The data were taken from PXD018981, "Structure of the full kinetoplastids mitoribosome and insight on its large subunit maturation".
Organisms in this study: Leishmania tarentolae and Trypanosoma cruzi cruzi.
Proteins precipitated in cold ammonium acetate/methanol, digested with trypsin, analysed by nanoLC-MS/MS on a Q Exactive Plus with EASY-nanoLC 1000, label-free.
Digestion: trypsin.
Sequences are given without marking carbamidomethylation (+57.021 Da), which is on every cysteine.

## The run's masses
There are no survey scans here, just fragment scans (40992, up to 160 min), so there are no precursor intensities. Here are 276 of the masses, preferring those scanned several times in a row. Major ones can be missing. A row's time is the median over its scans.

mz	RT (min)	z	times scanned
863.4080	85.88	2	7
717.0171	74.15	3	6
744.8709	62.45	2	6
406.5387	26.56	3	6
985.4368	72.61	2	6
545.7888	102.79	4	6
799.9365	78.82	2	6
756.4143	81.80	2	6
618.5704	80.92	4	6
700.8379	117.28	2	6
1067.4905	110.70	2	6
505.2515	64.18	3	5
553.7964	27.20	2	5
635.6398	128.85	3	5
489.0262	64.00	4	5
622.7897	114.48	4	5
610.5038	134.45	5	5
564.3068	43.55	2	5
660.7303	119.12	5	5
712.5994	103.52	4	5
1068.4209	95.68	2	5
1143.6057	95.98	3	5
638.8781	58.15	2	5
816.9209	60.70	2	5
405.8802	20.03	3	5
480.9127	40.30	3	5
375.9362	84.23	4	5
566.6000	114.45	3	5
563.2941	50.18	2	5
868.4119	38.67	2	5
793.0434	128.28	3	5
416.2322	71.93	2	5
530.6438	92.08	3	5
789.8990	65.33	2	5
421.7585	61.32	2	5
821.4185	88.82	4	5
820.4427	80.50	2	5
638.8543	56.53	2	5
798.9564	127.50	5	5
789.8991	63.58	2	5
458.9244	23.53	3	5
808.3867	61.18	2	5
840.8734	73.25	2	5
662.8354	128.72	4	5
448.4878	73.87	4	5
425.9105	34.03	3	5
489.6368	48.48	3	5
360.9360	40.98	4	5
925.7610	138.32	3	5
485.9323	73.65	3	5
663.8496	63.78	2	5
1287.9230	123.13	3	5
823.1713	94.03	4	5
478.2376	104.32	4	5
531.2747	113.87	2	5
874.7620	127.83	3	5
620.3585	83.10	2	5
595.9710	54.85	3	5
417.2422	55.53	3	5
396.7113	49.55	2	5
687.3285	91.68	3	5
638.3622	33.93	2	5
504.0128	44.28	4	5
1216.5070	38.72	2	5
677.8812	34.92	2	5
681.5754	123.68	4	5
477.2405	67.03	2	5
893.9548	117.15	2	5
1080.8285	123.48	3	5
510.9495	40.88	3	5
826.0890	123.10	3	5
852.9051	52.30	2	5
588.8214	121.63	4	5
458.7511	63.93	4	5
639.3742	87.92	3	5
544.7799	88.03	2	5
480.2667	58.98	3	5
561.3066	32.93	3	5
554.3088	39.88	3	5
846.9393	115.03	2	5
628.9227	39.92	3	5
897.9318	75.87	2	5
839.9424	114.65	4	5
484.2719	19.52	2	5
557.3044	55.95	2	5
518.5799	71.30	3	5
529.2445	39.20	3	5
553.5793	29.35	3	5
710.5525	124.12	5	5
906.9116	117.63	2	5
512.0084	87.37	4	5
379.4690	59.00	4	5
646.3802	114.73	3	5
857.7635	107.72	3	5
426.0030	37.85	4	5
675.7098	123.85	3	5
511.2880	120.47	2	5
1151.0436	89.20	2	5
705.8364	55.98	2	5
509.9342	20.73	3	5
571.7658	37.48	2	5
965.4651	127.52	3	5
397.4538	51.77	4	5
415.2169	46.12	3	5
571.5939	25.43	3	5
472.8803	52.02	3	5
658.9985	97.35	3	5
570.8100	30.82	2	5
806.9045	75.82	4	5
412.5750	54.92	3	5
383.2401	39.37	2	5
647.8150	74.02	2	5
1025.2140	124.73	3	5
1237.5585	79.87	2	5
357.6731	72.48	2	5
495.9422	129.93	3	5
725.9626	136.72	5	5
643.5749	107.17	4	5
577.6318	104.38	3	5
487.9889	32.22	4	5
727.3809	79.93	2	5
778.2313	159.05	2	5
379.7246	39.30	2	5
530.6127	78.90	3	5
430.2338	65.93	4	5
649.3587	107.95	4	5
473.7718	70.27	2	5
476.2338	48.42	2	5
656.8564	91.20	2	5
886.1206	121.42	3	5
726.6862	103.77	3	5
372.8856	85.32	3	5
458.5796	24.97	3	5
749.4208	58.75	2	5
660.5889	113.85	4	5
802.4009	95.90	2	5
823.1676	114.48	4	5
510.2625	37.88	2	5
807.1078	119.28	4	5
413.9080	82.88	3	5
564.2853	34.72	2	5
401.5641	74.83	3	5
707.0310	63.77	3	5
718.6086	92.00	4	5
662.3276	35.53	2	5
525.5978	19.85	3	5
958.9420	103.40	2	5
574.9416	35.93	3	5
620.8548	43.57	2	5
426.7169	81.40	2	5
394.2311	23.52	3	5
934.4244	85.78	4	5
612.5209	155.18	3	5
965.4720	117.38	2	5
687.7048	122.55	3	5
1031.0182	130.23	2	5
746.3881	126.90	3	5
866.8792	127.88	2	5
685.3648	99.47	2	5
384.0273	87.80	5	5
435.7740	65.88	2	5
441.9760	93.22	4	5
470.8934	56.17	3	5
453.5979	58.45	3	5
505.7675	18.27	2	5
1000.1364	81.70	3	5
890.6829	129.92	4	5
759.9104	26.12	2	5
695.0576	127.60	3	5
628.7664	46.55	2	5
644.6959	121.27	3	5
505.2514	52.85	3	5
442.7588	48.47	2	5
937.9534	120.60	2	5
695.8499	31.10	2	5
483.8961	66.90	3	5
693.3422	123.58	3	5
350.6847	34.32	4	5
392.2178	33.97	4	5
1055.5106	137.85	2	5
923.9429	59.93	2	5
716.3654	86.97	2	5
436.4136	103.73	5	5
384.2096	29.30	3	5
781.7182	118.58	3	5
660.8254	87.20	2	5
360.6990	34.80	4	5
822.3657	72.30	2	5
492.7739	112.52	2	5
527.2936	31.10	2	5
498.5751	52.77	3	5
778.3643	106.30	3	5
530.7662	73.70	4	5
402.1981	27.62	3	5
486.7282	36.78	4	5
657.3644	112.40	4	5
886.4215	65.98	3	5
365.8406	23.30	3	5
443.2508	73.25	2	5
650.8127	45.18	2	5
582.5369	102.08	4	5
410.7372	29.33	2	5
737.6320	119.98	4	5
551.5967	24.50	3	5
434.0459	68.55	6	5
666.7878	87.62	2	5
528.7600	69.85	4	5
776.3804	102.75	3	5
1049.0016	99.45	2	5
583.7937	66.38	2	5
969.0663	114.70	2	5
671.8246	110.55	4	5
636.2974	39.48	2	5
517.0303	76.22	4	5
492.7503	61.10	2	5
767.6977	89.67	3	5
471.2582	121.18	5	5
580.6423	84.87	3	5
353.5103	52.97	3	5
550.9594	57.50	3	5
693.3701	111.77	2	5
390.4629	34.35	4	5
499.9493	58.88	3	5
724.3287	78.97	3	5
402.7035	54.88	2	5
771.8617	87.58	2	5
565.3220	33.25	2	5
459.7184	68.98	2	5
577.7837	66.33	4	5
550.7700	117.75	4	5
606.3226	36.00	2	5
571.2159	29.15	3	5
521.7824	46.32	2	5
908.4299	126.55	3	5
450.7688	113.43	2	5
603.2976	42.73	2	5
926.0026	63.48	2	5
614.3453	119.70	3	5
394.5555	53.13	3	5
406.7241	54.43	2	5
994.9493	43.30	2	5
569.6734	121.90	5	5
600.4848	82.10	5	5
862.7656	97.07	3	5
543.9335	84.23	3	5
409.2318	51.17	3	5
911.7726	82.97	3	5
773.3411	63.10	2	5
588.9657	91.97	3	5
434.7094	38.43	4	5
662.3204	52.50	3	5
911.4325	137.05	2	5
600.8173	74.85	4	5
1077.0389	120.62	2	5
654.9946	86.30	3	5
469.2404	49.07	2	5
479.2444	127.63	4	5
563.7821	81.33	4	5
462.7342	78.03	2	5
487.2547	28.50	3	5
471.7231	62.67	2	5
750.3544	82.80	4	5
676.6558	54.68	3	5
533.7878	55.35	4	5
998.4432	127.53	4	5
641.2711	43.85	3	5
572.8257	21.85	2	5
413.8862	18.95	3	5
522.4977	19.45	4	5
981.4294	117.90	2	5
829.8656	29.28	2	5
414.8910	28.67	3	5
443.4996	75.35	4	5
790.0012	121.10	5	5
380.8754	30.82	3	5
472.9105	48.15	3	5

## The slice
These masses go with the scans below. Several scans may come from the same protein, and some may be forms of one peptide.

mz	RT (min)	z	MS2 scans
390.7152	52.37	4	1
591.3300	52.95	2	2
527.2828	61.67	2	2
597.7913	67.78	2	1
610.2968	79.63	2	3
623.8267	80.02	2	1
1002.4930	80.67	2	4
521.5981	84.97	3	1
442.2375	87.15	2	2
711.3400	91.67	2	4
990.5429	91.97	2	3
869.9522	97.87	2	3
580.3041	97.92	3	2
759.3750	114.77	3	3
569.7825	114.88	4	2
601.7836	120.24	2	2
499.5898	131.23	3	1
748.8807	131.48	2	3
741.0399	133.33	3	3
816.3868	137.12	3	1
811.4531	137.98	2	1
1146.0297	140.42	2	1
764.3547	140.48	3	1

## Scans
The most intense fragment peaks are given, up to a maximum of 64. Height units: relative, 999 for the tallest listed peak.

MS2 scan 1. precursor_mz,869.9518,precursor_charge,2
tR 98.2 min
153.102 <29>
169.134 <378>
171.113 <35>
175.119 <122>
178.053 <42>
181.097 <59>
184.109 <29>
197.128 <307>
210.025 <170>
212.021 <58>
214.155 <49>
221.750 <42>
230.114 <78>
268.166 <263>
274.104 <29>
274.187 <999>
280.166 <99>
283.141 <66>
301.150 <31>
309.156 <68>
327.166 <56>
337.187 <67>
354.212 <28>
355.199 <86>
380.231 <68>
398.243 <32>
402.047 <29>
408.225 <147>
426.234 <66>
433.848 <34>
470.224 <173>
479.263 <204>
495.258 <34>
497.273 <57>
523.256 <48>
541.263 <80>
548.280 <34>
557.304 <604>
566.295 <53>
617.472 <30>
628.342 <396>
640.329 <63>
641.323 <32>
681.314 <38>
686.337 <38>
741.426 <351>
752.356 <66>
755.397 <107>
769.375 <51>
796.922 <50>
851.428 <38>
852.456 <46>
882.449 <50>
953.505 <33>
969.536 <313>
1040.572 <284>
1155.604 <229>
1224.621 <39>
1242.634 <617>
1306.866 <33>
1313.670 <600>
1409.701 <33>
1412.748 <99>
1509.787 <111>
Shortlist:
#1 AGTPVASDAVELAPADVR (99%)
Source protein: Uncharacterized protein (LtaPh_2117000, A0A640KFB9)
Assigned peaks:
175.119,y1
274.187,y2
557.304,y5
628.342,y6
741.426,y7
969.536,y9
1040.572,y10
1155.604,y11
1242.634,y12
1313.670,y13
1412.748,y14
1509.787,y15
755.397,y15++
230.114,b3
327.166,b4
426.234,b5
497.273,b6
852.456,y8-H2O
1224.621,y12-H2O
796.922,y16-H2O++
309.156,b4-H2O
408.225,b5-H2O
479.263,b6-H2O
566.295,b7-H2O
681.314,b8-H2O
752.356,b9-H2O
851.428,b10-H2O
398.243,a5
169.134,int PV-CO
171.113,int VA
197.128,int PV
268.166,int PVA
274.104,int ASD
355.199,int GTPV
470.224,int PVASD
541.263,int PVASDA

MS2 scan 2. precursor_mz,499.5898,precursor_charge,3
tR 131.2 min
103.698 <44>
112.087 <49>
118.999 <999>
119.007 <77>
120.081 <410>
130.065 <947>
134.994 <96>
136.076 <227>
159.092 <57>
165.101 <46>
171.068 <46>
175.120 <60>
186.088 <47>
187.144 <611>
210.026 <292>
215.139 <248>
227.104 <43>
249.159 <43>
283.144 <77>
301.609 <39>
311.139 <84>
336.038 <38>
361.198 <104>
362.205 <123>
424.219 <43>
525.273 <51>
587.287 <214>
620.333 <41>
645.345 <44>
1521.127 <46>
Shortlist:
#1 TLFYLSANPEWR (99%)
Source protein: Uncharacterized protein (LtaPh_2117000, A0A640KFB9)
Assigned peaks:
175.120,y1
361.198,y2
587.287,y4
215.139,b2
362.205,b3
525.273,b4
620.333,b5-H2O
187.144,a2
186.088,int AN
227.104,int PE
283.144,int FY-CO
311.139,int FY
112.087,imm(R-NH3)
120.081,imm(F)
136.076,imm(Y)
159.092,imm(W)

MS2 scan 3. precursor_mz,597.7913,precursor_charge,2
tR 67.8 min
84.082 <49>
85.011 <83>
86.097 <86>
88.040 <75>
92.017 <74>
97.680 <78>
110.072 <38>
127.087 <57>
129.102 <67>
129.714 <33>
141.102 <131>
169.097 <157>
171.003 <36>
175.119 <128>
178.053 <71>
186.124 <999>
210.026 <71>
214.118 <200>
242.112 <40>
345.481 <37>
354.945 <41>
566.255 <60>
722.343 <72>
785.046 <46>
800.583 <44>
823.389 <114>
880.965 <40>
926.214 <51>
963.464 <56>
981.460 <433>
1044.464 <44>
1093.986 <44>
Shortlist:
#1 NVGTTGVEFDR (99%)
Source protein: Uncharacterized protein (LtaPh_2117000, A0A640KFB9)
Assigned peaks:
175.119,y1
566.255,y4
722.343,y6
823.389,y7
981.460,y9
214.118,b2
186.124,a2
88.040,imm(D)

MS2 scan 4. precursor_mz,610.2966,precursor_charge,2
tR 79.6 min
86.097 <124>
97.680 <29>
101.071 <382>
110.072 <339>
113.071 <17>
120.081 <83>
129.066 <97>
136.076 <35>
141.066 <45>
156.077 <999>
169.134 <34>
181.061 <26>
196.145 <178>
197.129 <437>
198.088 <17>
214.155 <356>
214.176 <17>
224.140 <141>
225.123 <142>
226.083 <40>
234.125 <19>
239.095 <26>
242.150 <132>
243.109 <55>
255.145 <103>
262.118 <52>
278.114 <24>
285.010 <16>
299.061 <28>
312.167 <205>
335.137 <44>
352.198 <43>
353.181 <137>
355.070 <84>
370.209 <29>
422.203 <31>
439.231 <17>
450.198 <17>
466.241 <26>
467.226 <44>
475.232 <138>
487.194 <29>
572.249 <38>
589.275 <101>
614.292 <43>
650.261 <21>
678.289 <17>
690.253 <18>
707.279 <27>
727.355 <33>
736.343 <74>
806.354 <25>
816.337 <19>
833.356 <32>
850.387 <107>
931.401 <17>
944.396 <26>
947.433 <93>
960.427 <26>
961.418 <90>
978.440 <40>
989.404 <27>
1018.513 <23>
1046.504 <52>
Shortlist:
#1 QLQNFNYGVH (99%)
Source protein: Uncharacterized protein (LtaPh_2117000, A0A640KFB9)
Assigned peaks:
156.077,y1
255.145,y2
312.167,y3
475.232,y4
589.275,y5
736.343,y6
850.387,y7
978.440,y8
242.150,b2
370.209,b3
572.249,y5-NH3
833.356,y7-NH3
961.418,y8-NH3
224.140,b2-H2O
225.123,b2-NH3
352.198,b3-H2O
353.181,b3-NH3
466.241,b4-H2O
467.226,b4-NH3
614.292,b5-NH3
727.355,b6-H2O
947.433,b8-H2O
1046.504,b9-H2O
101.071,a1
214.155,a2
234.125,int NF-CO
243.109,int QN
262.118,int NF
278.114,int NY
335.137,int NYG
86.097,imm(L/I)
110.072,imm(H)
120.081,imm(F)
136.076,imm(Y)

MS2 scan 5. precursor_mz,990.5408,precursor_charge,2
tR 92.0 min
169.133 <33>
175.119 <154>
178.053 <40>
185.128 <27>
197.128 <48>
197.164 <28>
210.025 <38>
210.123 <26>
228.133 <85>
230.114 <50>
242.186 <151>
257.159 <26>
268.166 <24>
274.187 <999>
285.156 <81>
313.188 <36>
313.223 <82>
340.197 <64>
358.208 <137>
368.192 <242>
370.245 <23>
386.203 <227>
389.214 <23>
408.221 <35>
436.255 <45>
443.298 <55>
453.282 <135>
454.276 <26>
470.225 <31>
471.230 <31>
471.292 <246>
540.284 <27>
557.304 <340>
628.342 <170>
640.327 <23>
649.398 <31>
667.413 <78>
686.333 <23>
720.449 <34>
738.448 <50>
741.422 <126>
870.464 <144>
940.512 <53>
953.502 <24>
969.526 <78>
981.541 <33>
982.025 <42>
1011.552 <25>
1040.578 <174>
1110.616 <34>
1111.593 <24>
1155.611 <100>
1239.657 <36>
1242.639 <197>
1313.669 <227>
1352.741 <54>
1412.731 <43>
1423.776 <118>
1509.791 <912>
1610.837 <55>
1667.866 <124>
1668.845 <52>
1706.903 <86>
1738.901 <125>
Relative to scan 1, the neutral mass is about 241.18 Da heavier. The peaks in common include that scan's y7, y9, y10, y11, y12, y13, y14 and y15. Shifted by that mass: that scan's b3 to 471.292 (b5 here), b5 to 667.413 (b7 here), b6 to 738.448 (b8 here).
Shortlist:
#1 LKAGTPVASDAVELAPADVR (99%)
Source protein: Uncharacterized protein (LtaPh_2117000, A0A640KFB9)
Assigned peaks:
175.119,y1
274.187,y2
389.214,y3
557.304,y5
628.342,y6
741.422,y7
870.464,y8
969.526,y9
1040.578,y10
1155.611,y11
1242.639,y12
1313.669,y13
1412.731,y14
1509.791,y15
1610.837,y16
1667.866,y17
1738.901,y18
242.186,b2
313.223,b3
370.245,b4
471.292,b5
667.413,b7
738.448,b8
940.512,b10
1011.552,b11
1110.616,b12
1239.657,b13
1352.741,b14
1423.776,b15
1706.903,b18
257.159,y2-NH3
540.284,y5-NH3
453.282,b5-H2O
649.398,b7-H2O
443.298,a5
981.541,precursor-H2O++
982.025,precursor-NH3++
169.133,int PV-CO
185.128,int LA
197.128,int PV
230.114,int AGT
268.166,int PVA
358.208,int KAGT
470.225,int PVASD

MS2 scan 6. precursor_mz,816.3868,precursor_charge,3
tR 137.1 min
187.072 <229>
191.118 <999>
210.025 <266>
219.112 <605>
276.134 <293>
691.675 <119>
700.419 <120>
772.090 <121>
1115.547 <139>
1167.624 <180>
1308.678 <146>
Shortlist:
#1 FAGESNEESTLDYLLENFGRR (60%)
#2 something else (40%)
Source protein: Uncharacterized protein (LtaPh_2117000, A0A640KFB9), if the peptide is right
Assigned peaks:
1167.624,y9
219.112,b2
276.134,b3
191.118,a2
187.072,int GE

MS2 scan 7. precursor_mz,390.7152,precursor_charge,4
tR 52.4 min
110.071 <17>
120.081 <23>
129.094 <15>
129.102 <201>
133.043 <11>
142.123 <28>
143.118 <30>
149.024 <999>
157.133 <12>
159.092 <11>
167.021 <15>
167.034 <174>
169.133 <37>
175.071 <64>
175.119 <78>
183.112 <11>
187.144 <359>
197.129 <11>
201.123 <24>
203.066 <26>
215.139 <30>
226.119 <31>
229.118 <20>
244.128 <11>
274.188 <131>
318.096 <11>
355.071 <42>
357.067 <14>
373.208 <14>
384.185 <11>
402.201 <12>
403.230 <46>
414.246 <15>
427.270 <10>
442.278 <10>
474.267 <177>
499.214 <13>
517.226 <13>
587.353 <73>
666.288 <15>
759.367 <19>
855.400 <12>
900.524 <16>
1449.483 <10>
Shortlist:
#1 TLDSDKANKLAEVR (99%)
Source protein: Uncharacterized protein (LtaPh_2117000, A0A640KFB9)
Assigned peaks:
175.119,y1
274.188,y2
403.230,y3
474.267,y4
587.353,y5
900.524,y8
215.139,b2
197.129,b2-H2O
187.144,a2
318.096,int DSD
402.201,int SDKA
427.270,int ANKL
442.278,int KANK

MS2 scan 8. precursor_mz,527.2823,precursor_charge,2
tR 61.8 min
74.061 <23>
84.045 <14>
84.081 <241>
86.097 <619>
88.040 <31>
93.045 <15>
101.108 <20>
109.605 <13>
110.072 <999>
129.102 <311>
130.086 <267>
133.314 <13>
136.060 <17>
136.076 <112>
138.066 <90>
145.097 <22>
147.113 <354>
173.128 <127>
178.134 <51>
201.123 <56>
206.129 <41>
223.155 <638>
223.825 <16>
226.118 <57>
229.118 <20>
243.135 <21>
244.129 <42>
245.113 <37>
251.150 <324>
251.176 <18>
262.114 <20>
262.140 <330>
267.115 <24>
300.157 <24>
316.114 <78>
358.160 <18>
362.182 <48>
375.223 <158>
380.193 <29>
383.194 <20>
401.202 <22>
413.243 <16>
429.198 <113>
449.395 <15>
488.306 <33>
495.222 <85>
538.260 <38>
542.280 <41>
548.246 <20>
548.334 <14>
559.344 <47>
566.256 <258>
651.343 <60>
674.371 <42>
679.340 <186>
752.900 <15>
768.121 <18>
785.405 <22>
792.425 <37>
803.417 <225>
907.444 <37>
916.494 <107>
Shortlist:
#1 HIEDAILDK (99%)
Source protein: Uncharacterized protein (LtaPh_2117000, A0A640KFB9)
Assigned peaks:
147.113,y1
262.140,y2
375.223,y3
488.306,y4
559.344,y5
674.371,y6
803.417,y7
916.494,y8
251.150,b2
380.193,b3
495.222,b4
566.256,b5
679.340,b6
792.425,b7
907.444,b8
129.102,y1-H2O
130.086,y1-NH3
244.129,y2-H2O
245.113,y2-NH3
785.405,y7-H2O
362.182,b3-H2O
548.246,b5-H2O
223.155,a2
538.260,a5
651.343,a6
201.123,int LD-CO
229.118,int LD
243.135,int IE
300.157,int DAI
316.114,int EDA
358.160,int IED
429.198,int IEDA
84.045,imm(E-H2O)
84.081,imm(K-NH3)
86.097,imm(L/I)
88.040,imm(D)
101.108,imm(K)
110.072,imm(H)

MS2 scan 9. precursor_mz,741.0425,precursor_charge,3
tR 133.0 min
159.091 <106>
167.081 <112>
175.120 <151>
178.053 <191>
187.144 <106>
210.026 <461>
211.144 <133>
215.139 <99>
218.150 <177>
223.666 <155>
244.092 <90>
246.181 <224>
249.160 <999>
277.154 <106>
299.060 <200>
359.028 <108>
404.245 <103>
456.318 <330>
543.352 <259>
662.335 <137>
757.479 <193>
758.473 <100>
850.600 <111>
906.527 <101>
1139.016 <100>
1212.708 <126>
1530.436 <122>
Shortlist: no confident match

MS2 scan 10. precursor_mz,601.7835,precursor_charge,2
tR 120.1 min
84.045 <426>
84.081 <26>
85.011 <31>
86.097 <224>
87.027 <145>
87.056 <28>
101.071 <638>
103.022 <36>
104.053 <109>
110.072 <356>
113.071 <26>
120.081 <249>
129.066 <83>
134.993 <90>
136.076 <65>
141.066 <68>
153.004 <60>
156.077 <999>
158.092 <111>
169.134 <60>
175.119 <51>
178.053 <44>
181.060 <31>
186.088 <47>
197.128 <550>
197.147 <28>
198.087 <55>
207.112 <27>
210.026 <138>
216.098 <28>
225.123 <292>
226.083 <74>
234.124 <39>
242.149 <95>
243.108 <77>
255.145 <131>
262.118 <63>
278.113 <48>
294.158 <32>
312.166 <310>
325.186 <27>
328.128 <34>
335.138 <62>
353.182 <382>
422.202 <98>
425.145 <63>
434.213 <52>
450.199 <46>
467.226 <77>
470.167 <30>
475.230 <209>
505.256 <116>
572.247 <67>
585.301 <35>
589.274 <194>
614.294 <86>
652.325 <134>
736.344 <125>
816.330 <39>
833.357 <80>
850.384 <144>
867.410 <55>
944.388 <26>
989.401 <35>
Against scan 4, the neutral mass is about 17.03 Da lighter. Shared peaks include scan 4's y1, y2, y3, y4, y5, y6 and y7. Moved by the same mass: that scan's b2 to 225.123, b3 to 353.182.
Shortlist:
#1 [Gln->pyro-Glu]-QLQNFNYGVH (99%)
Source protein: Uncharacterized protein (LtaPh_2117000, A0A640KFB9)
Assigned peaks:
156.077,y1
255.145,y2
312.166,y3
475.230,y4
589.274,y5
736.344,y6
850.384,y7
225.123,b2
353.182,b3
467.226,b4
614.294,b5
294.158,y3-H2O
572.247,y5-NH3
833.357,y7-NH3
207.112,b2-H2O
450.199,b4-NH3
84.045,a1
197.128,a2
325.186,a3
234.124,int NF-CO
242.149,int LQ
243.108,int QN
262.118,int NF
278.113,int NY
335.138,int NYG
86.097,imm(L/I)
87.056,imm(N)
101.071,imm(Q)
110.072,imm(H)
120.081,imm(F)
136.076,imm(Y)

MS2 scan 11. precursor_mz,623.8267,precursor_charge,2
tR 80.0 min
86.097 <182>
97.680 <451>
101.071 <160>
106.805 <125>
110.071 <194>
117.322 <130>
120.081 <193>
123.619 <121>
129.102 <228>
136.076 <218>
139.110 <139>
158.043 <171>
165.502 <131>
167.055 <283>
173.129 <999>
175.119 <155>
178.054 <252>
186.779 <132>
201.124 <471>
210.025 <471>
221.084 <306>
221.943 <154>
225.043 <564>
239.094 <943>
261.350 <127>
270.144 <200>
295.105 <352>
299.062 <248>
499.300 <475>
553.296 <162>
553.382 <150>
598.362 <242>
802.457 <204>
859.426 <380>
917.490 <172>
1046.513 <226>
Shortlist:
#1 TVEDGFVPVQR (99%)
Source protein: Small nuclear ribonucleoprotein component-like protein (LtaPh_3223800, A0A640KRB5)
Assigned peaks:
175.119,y1
499.300,y4
598.362,y5
802.457,y7
917.490,y8
1046.513,y9
201.124,b2
173.129,a2
101.071,imm(Q)
120.081,imm(F)

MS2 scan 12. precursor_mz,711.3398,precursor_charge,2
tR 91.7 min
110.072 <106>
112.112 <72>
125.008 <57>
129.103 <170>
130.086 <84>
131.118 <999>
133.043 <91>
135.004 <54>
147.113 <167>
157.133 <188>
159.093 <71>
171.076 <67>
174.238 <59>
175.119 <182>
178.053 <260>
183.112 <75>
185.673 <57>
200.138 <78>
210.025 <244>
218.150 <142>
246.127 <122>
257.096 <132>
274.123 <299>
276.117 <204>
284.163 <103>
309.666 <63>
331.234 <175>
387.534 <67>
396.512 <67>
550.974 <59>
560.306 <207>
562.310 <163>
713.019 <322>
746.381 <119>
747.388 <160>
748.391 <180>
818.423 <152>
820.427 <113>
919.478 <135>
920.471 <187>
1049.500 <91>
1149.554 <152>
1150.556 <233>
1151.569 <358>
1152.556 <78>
Shortlist:
#1 LCTETAWGGDLAK (99%)
Source protein: Uncharacterized protein (LtaPh_2117000, A0A640KFB9)
Assigned peaks:
147.113,y1
218.150,y2
331.234,y3
560.306,y6
746.381,y7
274.123,b2
129.103,y1-H2O
130.086,y1-NH3
200.138,y2-H2O
246.127,a2
133.043,imm(C(cam))
159.093,imm(W)

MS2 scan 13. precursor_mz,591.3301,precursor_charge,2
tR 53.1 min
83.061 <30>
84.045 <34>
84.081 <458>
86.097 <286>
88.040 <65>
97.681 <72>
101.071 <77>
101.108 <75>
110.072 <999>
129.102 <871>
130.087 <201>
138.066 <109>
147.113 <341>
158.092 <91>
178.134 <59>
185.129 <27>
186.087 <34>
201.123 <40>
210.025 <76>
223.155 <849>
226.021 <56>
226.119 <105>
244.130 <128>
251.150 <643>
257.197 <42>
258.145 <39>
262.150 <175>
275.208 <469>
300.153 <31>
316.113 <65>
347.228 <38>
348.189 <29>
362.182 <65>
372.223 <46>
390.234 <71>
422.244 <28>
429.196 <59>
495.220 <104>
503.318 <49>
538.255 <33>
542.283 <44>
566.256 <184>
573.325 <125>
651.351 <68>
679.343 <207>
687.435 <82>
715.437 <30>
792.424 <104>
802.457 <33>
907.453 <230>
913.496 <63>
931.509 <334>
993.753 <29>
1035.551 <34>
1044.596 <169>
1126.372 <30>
Compared with scan 8, this peptide measures about 128.10 Da heavier. Shared peaks include scan 8's b2, b4, b5, b6, b7, b8 and y1. Moved by the same mass: scan 8's y2 to 390.234 (y3 here), y3 to 503.318 (y4 here), y5 to 687.435 (y6 here), y7 to 931.509 (y8 here), y8 to 1044.596 (y9 here).
Shortlist:
#1 HIEDAILDKK (99%)
Source protein: Uncharacterized protein (LtaPh_2117000, A0A640KFB9)
Assigned peaks:
147.113,y1
275.208,y2
390.234,y3
503.318,y4
687.435,y6
931.509,y8
1044.596,y9
251.150,b2
495.220,b4
566.256,b5
679.343,b6
792.424,b7
907.453,b8
1035.551,b9
129.102,y1-H2O
130.087,y1-NH3
257.197,y2-H2O
372.223,y3-H2O
913.496,y8-H2O
362.182,b3-H2O
223.155,a2
651.351,a6
185.129,int AI
244.130,int DK
300.153,int DAI
316.113,int EDA
429.196,int IEDA
84.045,imm(E-H2O)
84.081,imm(K-NH3)
86.097,imm(L/I)
88.040,imm(D)
101.108,imm(K)
110.072,imm(H)

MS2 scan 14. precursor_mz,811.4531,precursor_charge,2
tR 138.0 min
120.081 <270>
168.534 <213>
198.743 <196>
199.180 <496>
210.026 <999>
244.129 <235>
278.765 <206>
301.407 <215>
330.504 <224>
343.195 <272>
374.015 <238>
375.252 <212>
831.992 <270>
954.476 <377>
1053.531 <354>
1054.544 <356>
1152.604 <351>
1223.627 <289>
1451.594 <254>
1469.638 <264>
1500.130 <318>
Shortlist:
#1 IITAAVVCYLTELR (90%)
Source protein: Uncharacterized protein (LtaPh_2117000, A0A640KFB9)
Assigned peaks:
954.476,y7
1053.531,y8
1152.604,y9
1223.627,y10
199.180,a2
244.129,int TAA
343.195,int TAAV
1054.544,y8 isotope

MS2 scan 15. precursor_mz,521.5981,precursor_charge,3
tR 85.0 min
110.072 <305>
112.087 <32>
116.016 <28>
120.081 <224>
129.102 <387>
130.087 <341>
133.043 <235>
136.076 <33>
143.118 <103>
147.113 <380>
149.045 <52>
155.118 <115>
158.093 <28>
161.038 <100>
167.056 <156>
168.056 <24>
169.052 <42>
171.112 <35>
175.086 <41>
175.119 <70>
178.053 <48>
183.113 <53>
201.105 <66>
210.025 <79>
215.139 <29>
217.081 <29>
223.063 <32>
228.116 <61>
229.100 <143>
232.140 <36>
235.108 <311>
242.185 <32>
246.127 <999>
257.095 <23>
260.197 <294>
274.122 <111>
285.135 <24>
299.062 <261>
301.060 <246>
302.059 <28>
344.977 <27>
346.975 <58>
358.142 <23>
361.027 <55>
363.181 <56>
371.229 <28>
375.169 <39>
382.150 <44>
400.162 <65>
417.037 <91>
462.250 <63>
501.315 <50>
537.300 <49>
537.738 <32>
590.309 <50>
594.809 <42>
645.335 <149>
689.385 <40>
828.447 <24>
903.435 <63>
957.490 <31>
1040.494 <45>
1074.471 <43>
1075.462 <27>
Shortlist:
#1 CLTDVERVQVMGR (99%)
Source protein: Uncharacterized protein (LtaPh_2117000, A0A640KFB9)
Assigned peaks:
175.119,y1
232.140,y2
363.181,y3
462.250,y4
590.309,y5
689.385,y6
537.300,y9++
594.809,y10++
645.335,y11++
274.122,b2
375.169,b3
158.093,y1-NH3
828.447,y7-NH3
957.490,y8-NH3
133.043,a1
246.127,a2
112.087,imm(R-NH3)

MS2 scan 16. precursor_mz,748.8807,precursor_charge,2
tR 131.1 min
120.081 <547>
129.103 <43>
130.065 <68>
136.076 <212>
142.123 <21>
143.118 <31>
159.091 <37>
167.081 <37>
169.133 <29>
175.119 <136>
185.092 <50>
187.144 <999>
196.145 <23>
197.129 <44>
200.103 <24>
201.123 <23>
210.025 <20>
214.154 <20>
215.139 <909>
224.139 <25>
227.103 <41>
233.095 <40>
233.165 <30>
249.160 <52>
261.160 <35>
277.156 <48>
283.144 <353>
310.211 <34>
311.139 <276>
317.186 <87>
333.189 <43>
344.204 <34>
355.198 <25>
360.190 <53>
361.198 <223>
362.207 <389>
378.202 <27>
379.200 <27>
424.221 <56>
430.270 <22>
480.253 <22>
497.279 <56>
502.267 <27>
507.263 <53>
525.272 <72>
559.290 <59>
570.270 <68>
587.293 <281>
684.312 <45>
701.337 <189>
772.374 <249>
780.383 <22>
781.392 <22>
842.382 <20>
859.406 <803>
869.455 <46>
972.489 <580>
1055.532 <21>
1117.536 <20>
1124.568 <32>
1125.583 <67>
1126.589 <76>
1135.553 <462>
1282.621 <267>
The same neutral mass as scan 2, at another charge and at about the same time. The peaks in common include scan 2's b2, b3, b4, y1, y2 and y4.
Shortlist:
#1 TLFYLSANPEWR (99%)
Source protein: Uncharacterized protein (LtaPh_2117000, A0A640KFB9)
Assigned peaks:
175.119,y1
361.198,y2
587.293,y4
701.337,y5
772.374,y6
859.406,y7
972.489,y8
1135.553,y9
1282.621,y10
215.139,b2
362.207,b3
525.272,b4
570.270,y4-NH3
684.312,y5-NH3
842.382,y7-NH3
1117.536,y9-H2O
197.129,b2-H2O
507.263,b4-H2O
187.144,a2
497.279,a4
201.123,int LS
227.103,int PE
233.165,int LF-CO
249.160,int YL-CO
261.160,int LF
277.156,int YL
283.144,int FY-CO
311.139,int FY
424.221,int LFY
120.081,imm(F)
136.076,imm(Y)
159.091,imm(W)

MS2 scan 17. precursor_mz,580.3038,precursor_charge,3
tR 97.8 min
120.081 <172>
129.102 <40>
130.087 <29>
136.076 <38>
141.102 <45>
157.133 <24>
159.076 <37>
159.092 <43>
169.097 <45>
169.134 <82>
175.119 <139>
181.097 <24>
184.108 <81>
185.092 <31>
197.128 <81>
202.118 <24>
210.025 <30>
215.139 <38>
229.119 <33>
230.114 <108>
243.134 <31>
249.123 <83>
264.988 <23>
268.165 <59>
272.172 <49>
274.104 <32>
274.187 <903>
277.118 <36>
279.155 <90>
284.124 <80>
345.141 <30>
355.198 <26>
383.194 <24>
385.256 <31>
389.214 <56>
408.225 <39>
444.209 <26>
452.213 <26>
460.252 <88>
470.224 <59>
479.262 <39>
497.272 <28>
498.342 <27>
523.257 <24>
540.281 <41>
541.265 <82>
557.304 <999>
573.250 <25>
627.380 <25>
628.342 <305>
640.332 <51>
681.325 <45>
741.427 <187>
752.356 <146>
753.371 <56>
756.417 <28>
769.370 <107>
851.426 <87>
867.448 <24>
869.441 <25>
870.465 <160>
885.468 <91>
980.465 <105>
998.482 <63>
The same neutral mass as scan 1, in a different charge state and at about the same time. Recurring here: that scan's b3, b6, y1, y2, y5, y6 and y7.
Shortlist:
#1 AGTPVASDAVELAPADVR (99%)
Source protein: Uncharacterized protein (LtaPh_2117000, A0A640KFB9)
Assigned peaks:
175.119,y1
274.187,y2
389.214,y3
460.252,y4
557.304,y5
279.155,y5++
628.342,y6
741.427,y7
870.465,y8
230.114,b3
497.272,b6
869.441,b10
998.482,b11
540.281,y5-NH3
408.225,b5-H2O
479.262,b6-H2O
681.325,b8-H2O
752.356,b9-H2O
851.426,b10-H2O
980.465,b11-H2O
202.118,a3
141.102,int AP-CO
159.076,int GT
169.097,int AP
169.134,int PV-CO
197.128,int PV
215.139,int EL-CO
229.119,int VE
243.134,int EL
268.165,int PVA
274.104,int ASD
284.124,int PAD
345.141,int ASDA
355.198,int GTPV
383.194,int PADV
470.224,int PVASD
541.265,int PVASDA

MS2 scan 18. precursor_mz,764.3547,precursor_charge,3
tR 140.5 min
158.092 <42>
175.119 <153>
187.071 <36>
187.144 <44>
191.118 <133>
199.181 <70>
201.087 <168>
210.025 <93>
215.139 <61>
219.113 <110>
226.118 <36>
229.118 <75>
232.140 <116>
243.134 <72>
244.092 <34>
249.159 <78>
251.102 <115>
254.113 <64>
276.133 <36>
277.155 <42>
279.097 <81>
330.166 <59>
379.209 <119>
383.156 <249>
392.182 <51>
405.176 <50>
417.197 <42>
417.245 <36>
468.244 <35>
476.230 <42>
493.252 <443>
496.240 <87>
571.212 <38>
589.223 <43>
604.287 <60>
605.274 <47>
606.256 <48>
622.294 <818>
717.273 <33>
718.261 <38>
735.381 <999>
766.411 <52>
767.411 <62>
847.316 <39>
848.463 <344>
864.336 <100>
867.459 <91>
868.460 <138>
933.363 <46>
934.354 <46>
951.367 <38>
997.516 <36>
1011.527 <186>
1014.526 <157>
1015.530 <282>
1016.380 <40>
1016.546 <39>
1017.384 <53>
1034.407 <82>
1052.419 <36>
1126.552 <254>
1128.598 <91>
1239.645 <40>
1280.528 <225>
Shortlist:
#1 FAGESNEESTLDYLLENFGR (99%)
Source protein: Uncharacterized protein (LtaPh_2117000, A0A640KFB9)
Assigned peaks:
175.119,y1
232.140,y2
379.209,y3
493.252,y4
622.294,y5
735.381,y6
848.463,y7
1011.527,y8
1126.552,y9
1239.645,y10
219.113,b2
276.133,b3
405.176,b4
606.256,b6
864.336,b8
951.367,b9
1052.419,b10
1280.528,b12
158.092,y1-NH3
476.230,y4-NH3
604.287,y5-H2O
605.274,y5-NH3
589.223,b6-NH3
718.261,b7-NH3
847.316,b8-NH3
933.363,b9-H2O
1034.407,b10-H2O
191.118,a2
187.071,int GE
187.144,int TL-CO
215.139,int TL
229.118,int LD
243.134,int LE
244.092,int NE
249.159,int YL-CO
251.102,int DY-CO
277.155,int YL
279.097,int DY
330.166,int TLD
392.182,int LDY
417.197,int STLD

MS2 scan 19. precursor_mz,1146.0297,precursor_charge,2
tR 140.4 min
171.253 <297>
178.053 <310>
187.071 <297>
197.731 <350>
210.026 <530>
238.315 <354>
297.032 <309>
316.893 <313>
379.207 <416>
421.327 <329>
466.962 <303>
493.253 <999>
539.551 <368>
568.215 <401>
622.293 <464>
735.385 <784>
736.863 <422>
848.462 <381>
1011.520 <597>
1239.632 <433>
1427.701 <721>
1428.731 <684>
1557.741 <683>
Same neutral mass as scan 18, in a different charge state and at about the same time. Shared peaks include that scan's y3, y4, y5, y6, y7, y8 and y10.
Shortlist:
#1 FAGESNEESTLDYLLENFGR (90%)
Source protein: Uncharacterized protein (LtaPh_2117000, A0A640KFB9)
Assigned peaks:
379.207,y3
493.253,y4
622.293,y5
735.385,y6
848.462,y7
1011.520,y8
1239.632,y10
1427.701,y12
187.071,int GE

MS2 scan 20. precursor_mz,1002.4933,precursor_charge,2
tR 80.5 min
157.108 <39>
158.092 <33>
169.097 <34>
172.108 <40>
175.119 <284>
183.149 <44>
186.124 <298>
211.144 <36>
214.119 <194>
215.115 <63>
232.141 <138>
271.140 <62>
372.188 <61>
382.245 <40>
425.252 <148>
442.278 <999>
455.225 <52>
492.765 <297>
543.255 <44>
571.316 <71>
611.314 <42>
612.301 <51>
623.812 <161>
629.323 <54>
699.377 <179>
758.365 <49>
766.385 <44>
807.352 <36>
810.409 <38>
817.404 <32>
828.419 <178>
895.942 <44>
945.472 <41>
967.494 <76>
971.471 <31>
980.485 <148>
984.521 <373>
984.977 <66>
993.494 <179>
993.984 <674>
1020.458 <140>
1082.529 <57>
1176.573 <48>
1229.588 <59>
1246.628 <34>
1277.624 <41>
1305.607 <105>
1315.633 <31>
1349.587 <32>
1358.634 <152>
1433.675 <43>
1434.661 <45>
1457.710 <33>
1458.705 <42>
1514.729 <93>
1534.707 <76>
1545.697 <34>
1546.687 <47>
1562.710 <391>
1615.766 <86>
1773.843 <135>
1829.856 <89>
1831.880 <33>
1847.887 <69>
Shortlist:
#1 NVGTTGVEFDREQEPIGR (99%)
Source protein: Uncharacterized protein (LtaPh_2117000, A0A640KFB9)
Assigned peaks:
175.119,y1
232.141,y2
442.278,y4
571.316,y5
699.377,y6
828.419,y7
984.521,y8
1246.628,y10
623.812,y10++
766.385,y13++
895.942,y16++
945.472,y17++
214.119,b2
271.140,b3
372.188,b4
629.323,b7
758.365,b8
1020.458,b10
1176.573,b11
1305.607,b12
1433.675,b13
1562.710,b14
1829.856,b17
157.108,y1-H2O
158.092,y1-NH3
215.115,y2-NH3
425.252,y4-NH3
810.409,y7-H2O
967.494,y8-NH3
1082.529,y9-NH3
1229.588,y10-NH3
1358.634,y11-NH3
1457.710,y12-NH3
1514.729,y13-NH3
1615.766,y14-NH3
1773.843,y16-NH3
455.225,b5-H2O
611.314,b7-H2O
612.301,b7-NH3
1545.697,b14-NH3
186.124,a2
1534.707,a14
993.494,precursor-H2O++
993.984,precursor-NH3++
183.149,int PI-CO
211.144,int PI
543.255,int REQE
1458.705,y12-NH3 isotope
1546.687,b14-NH3 isotope

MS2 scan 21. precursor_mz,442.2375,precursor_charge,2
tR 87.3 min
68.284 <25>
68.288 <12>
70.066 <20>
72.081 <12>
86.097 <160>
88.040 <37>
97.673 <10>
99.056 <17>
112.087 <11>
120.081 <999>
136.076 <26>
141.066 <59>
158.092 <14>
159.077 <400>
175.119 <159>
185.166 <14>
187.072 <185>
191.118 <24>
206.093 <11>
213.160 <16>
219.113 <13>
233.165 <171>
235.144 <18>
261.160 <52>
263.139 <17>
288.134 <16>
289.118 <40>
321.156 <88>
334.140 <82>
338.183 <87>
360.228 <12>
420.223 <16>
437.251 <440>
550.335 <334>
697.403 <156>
Shortlist:
#1 DAFIVYR (99%)
Source protein: Uncharacterized protein (LtaPh_2117000, A0A640KFB9)
Assigned peaks:
175.119,y1
338.183,y2
437.251,y3
550.335,y4
697.403,y5
187.072,b2
334.140,b3
158.092,y1-NH3
321.156,y2-NH3
420.223,y3-NH3
88.040,a1
159.077,a2
185.166,int IV-CO
191.118,int AF-CO
213.160,int IV
219.113,int AF
233.165,int FI-CO
235.144,int VY-CO
261.160,int FI
263.139,int VY
360.228,int FIV
72.081,imm(V)
86.097,imm(L/I)
112.087,imm(R-NH3)
120.081,imm(F)
136.076,imm(Y)

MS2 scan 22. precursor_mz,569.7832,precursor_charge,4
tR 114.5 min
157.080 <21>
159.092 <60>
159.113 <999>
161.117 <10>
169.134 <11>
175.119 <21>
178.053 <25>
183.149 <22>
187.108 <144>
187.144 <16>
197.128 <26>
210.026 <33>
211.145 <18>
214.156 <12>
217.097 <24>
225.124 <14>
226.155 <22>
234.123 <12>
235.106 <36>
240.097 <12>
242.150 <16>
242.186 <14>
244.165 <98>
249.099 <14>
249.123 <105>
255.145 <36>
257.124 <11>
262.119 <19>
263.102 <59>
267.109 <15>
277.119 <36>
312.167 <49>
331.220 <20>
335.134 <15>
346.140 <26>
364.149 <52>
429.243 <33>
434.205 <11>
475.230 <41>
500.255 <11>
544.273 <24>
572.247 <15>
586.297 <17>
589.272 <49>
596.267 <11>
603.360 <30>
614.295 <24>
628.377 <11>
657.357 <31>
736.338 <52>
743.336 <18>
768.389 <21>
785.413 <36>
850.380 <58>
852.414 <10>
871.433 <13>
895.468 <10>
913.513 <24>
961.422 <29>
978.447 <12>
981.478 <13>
Against scan 4, the neutral mass is about 1056.53 Da heavier. Shared peaks include scan 4's y2, y3, y4, y5, y6, y7 and y8.
Shortlist:
#1 SVFDTLHEKQLQNFNYGVH (90%)
Source protein: Uncharacterized protein (LtaPh_2117000, A0A640KFB9)
Assigned peaks:
255.145,y2
312.167,y3
475.230,y4
589.272,y5
736.338,y6
850.380,y7
978.447,y8
187.108,b2
572.247,y5-NH3
961.422,y8-NH3
159.113,a2
214.156,int QL-CO
234.123,int NF-CO
235.106,int FD-CO
242.150,int QL
249.099,int HE-H2O
262.119,int NF
263.102,int FD
267.109,int HE
335.134,int NYG
346.140,int FDT-H2O
364.149,int FDT
434.205,int NYGV
Likely interfering peptide: FEQQHPLLSTALKQLDGQPK/4 at m/z 570.31, with y2 244.165, b2 277.119, y4 429.243, y5 544.273, y6 657.357, y7 785.413, y8 913.513

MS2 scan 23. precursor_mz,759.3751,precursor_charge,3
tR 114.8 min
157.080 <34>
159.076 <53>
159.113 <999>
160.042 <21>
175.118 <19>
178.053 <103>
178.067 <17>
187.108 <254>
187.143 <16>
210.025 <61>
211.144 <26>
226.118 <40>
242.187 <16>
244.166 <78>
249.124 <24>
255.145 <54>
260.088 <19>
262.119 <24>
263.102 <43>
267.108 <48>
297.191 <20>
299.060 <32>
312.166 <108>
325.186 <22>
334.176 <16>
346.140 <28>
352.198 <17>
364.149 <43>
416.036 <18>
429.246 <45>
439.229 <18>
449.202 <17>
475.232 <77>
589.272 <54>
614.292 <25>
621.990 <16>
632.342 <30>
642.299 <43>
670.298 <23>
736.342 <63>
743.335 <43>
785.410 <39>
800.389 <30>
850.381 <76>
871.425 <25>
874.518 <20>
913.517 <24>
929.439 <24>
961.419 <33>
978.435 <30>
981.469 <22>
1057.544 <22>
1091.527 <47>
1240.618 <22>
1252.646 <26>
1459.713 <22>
The same neutral mass as scan 22, in a different charge state and at about the same time. Recurring here: scan 22's b2, y2, y3, y4, y5, y6, y7 and y8.
Shortlist:
#1 SVFDTLHEKQLQNFNYGVH (99%)
Source protein: Uncharacterized protein (LtaPh_2117000, A0A640KFB9)
Assigned peaks:
255.145,y2
312.166,y3
475.232,y4
589.272,y5
736.342,y6
850.381,y7
978.435,y8
1091.527,y9
187.108,b2
334.176,b3
449.202,b4
800.389,b7
929.439,b8
1057.544,b9
961.419,y8-NH3
1459.713,y12-NH3
159.113,a2
262.119,int NF
263.102,int FD
267.108,int HE
346.140,int FDT-H2O
352.198,int TLH
364.149,int FDT

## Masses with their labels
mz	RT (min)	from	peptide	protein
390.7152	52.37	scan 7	TLDSDKANKLAEVR	Uncharacterized protein (A0A640KFB9)
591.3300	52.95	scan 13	HIEDAILDKK	Uncharacterized protein (A0A640KFB9)
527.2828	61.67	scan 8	HIEDAILDK	Uncharacterized protein (A0A640KFB9)
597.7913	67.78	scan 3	NVGTTGVEFDR	Uncharacterized protein (A0A640KFB9)
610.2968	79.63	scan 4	QLQNFNYGVH	Uncharacterized protein (A0A640KFB9)
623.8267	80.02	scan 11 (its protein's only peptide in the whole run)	TVEDGFVPVQR	Small nuclear ribonucleoprotein component-like protein (A0A640KRB5) (rests on one peptide)
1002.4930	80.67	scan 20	NVGTTGVEFDREQEPIGR	Uncharacterized protein (A0A640KFB9)
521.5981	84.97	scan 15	CLTDVERVQVMGR	Uncharacterized protein (A0A640KFB9)
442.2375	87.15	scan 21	DAFIVYR	Uncharacterized protein (A0A640KFB9)
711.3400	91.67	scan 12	LCTETAWGGDLAK	Uncharacterized protein (A0A640KFB9)
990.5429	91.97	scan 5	LKAGTPVASDAVELAPADVR	Uncharacterized protein (A0A640KFB9)
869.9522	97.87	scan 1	AGTPVASDAVELAPADVR	Uncharacterized protein (A0A640KFB9)
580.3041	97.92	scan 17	AGTPVASDAVELAPADVR	Uncharacterized protein (A0A640KFB9)
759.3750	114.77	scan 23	SVFDTLHEKQLQNFNYGVH	Uncharacterized protein (A0A640KFB9)
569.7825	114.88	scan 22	SVFDTLHEKQLQNFNYGVH	Uncharacterized protein (A0A640KFB9)
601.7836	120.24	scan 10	[Gln->pyro-Glu]-QLQNFNYGVH	Uncharacterized protein (A0A640KFB9)
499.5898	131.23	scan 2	TLFYLSANPEWR	Uncharacterized protein (A0A640KFB9)
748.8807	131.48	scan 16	TLFYLSANPEWR	Uncharacterized protein (A0A640KFB9)
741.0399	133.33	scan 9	unknown	-
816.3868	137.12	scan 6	FAGESNEESTLDYLLENFGRR (uncertain)	Uncharacterized protein (A0A640KFB9), if the peptide is right
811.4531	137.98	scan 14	IITAAVVCYLTELR	Uncharacterized protein (A0A640KFB9)
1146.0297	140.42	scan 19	FAGESNEESTLDYLLENFGR	Uncharacterized protein (A0A640KFB9)
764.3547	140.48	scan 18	FAGESNEESTLDYLLENFGR	Uncharacterized protein (A0A640KFB9)

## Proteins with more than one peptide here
- Scans 1, 2, 3, 4, 5, 7, 8, 10, 12, 13, 14, 15, 16, 17, 18, 19, 20, 21, 22 and 23: 15 peptides of Uncharacterized protein (LtaPh_2117000, A0A640KFB9). These scans cover residues 293-324, 387-400, 402-444, 452-471, 478-495, 501-514 and 526-544 of its 544 residues. Scan 6 may belong here too.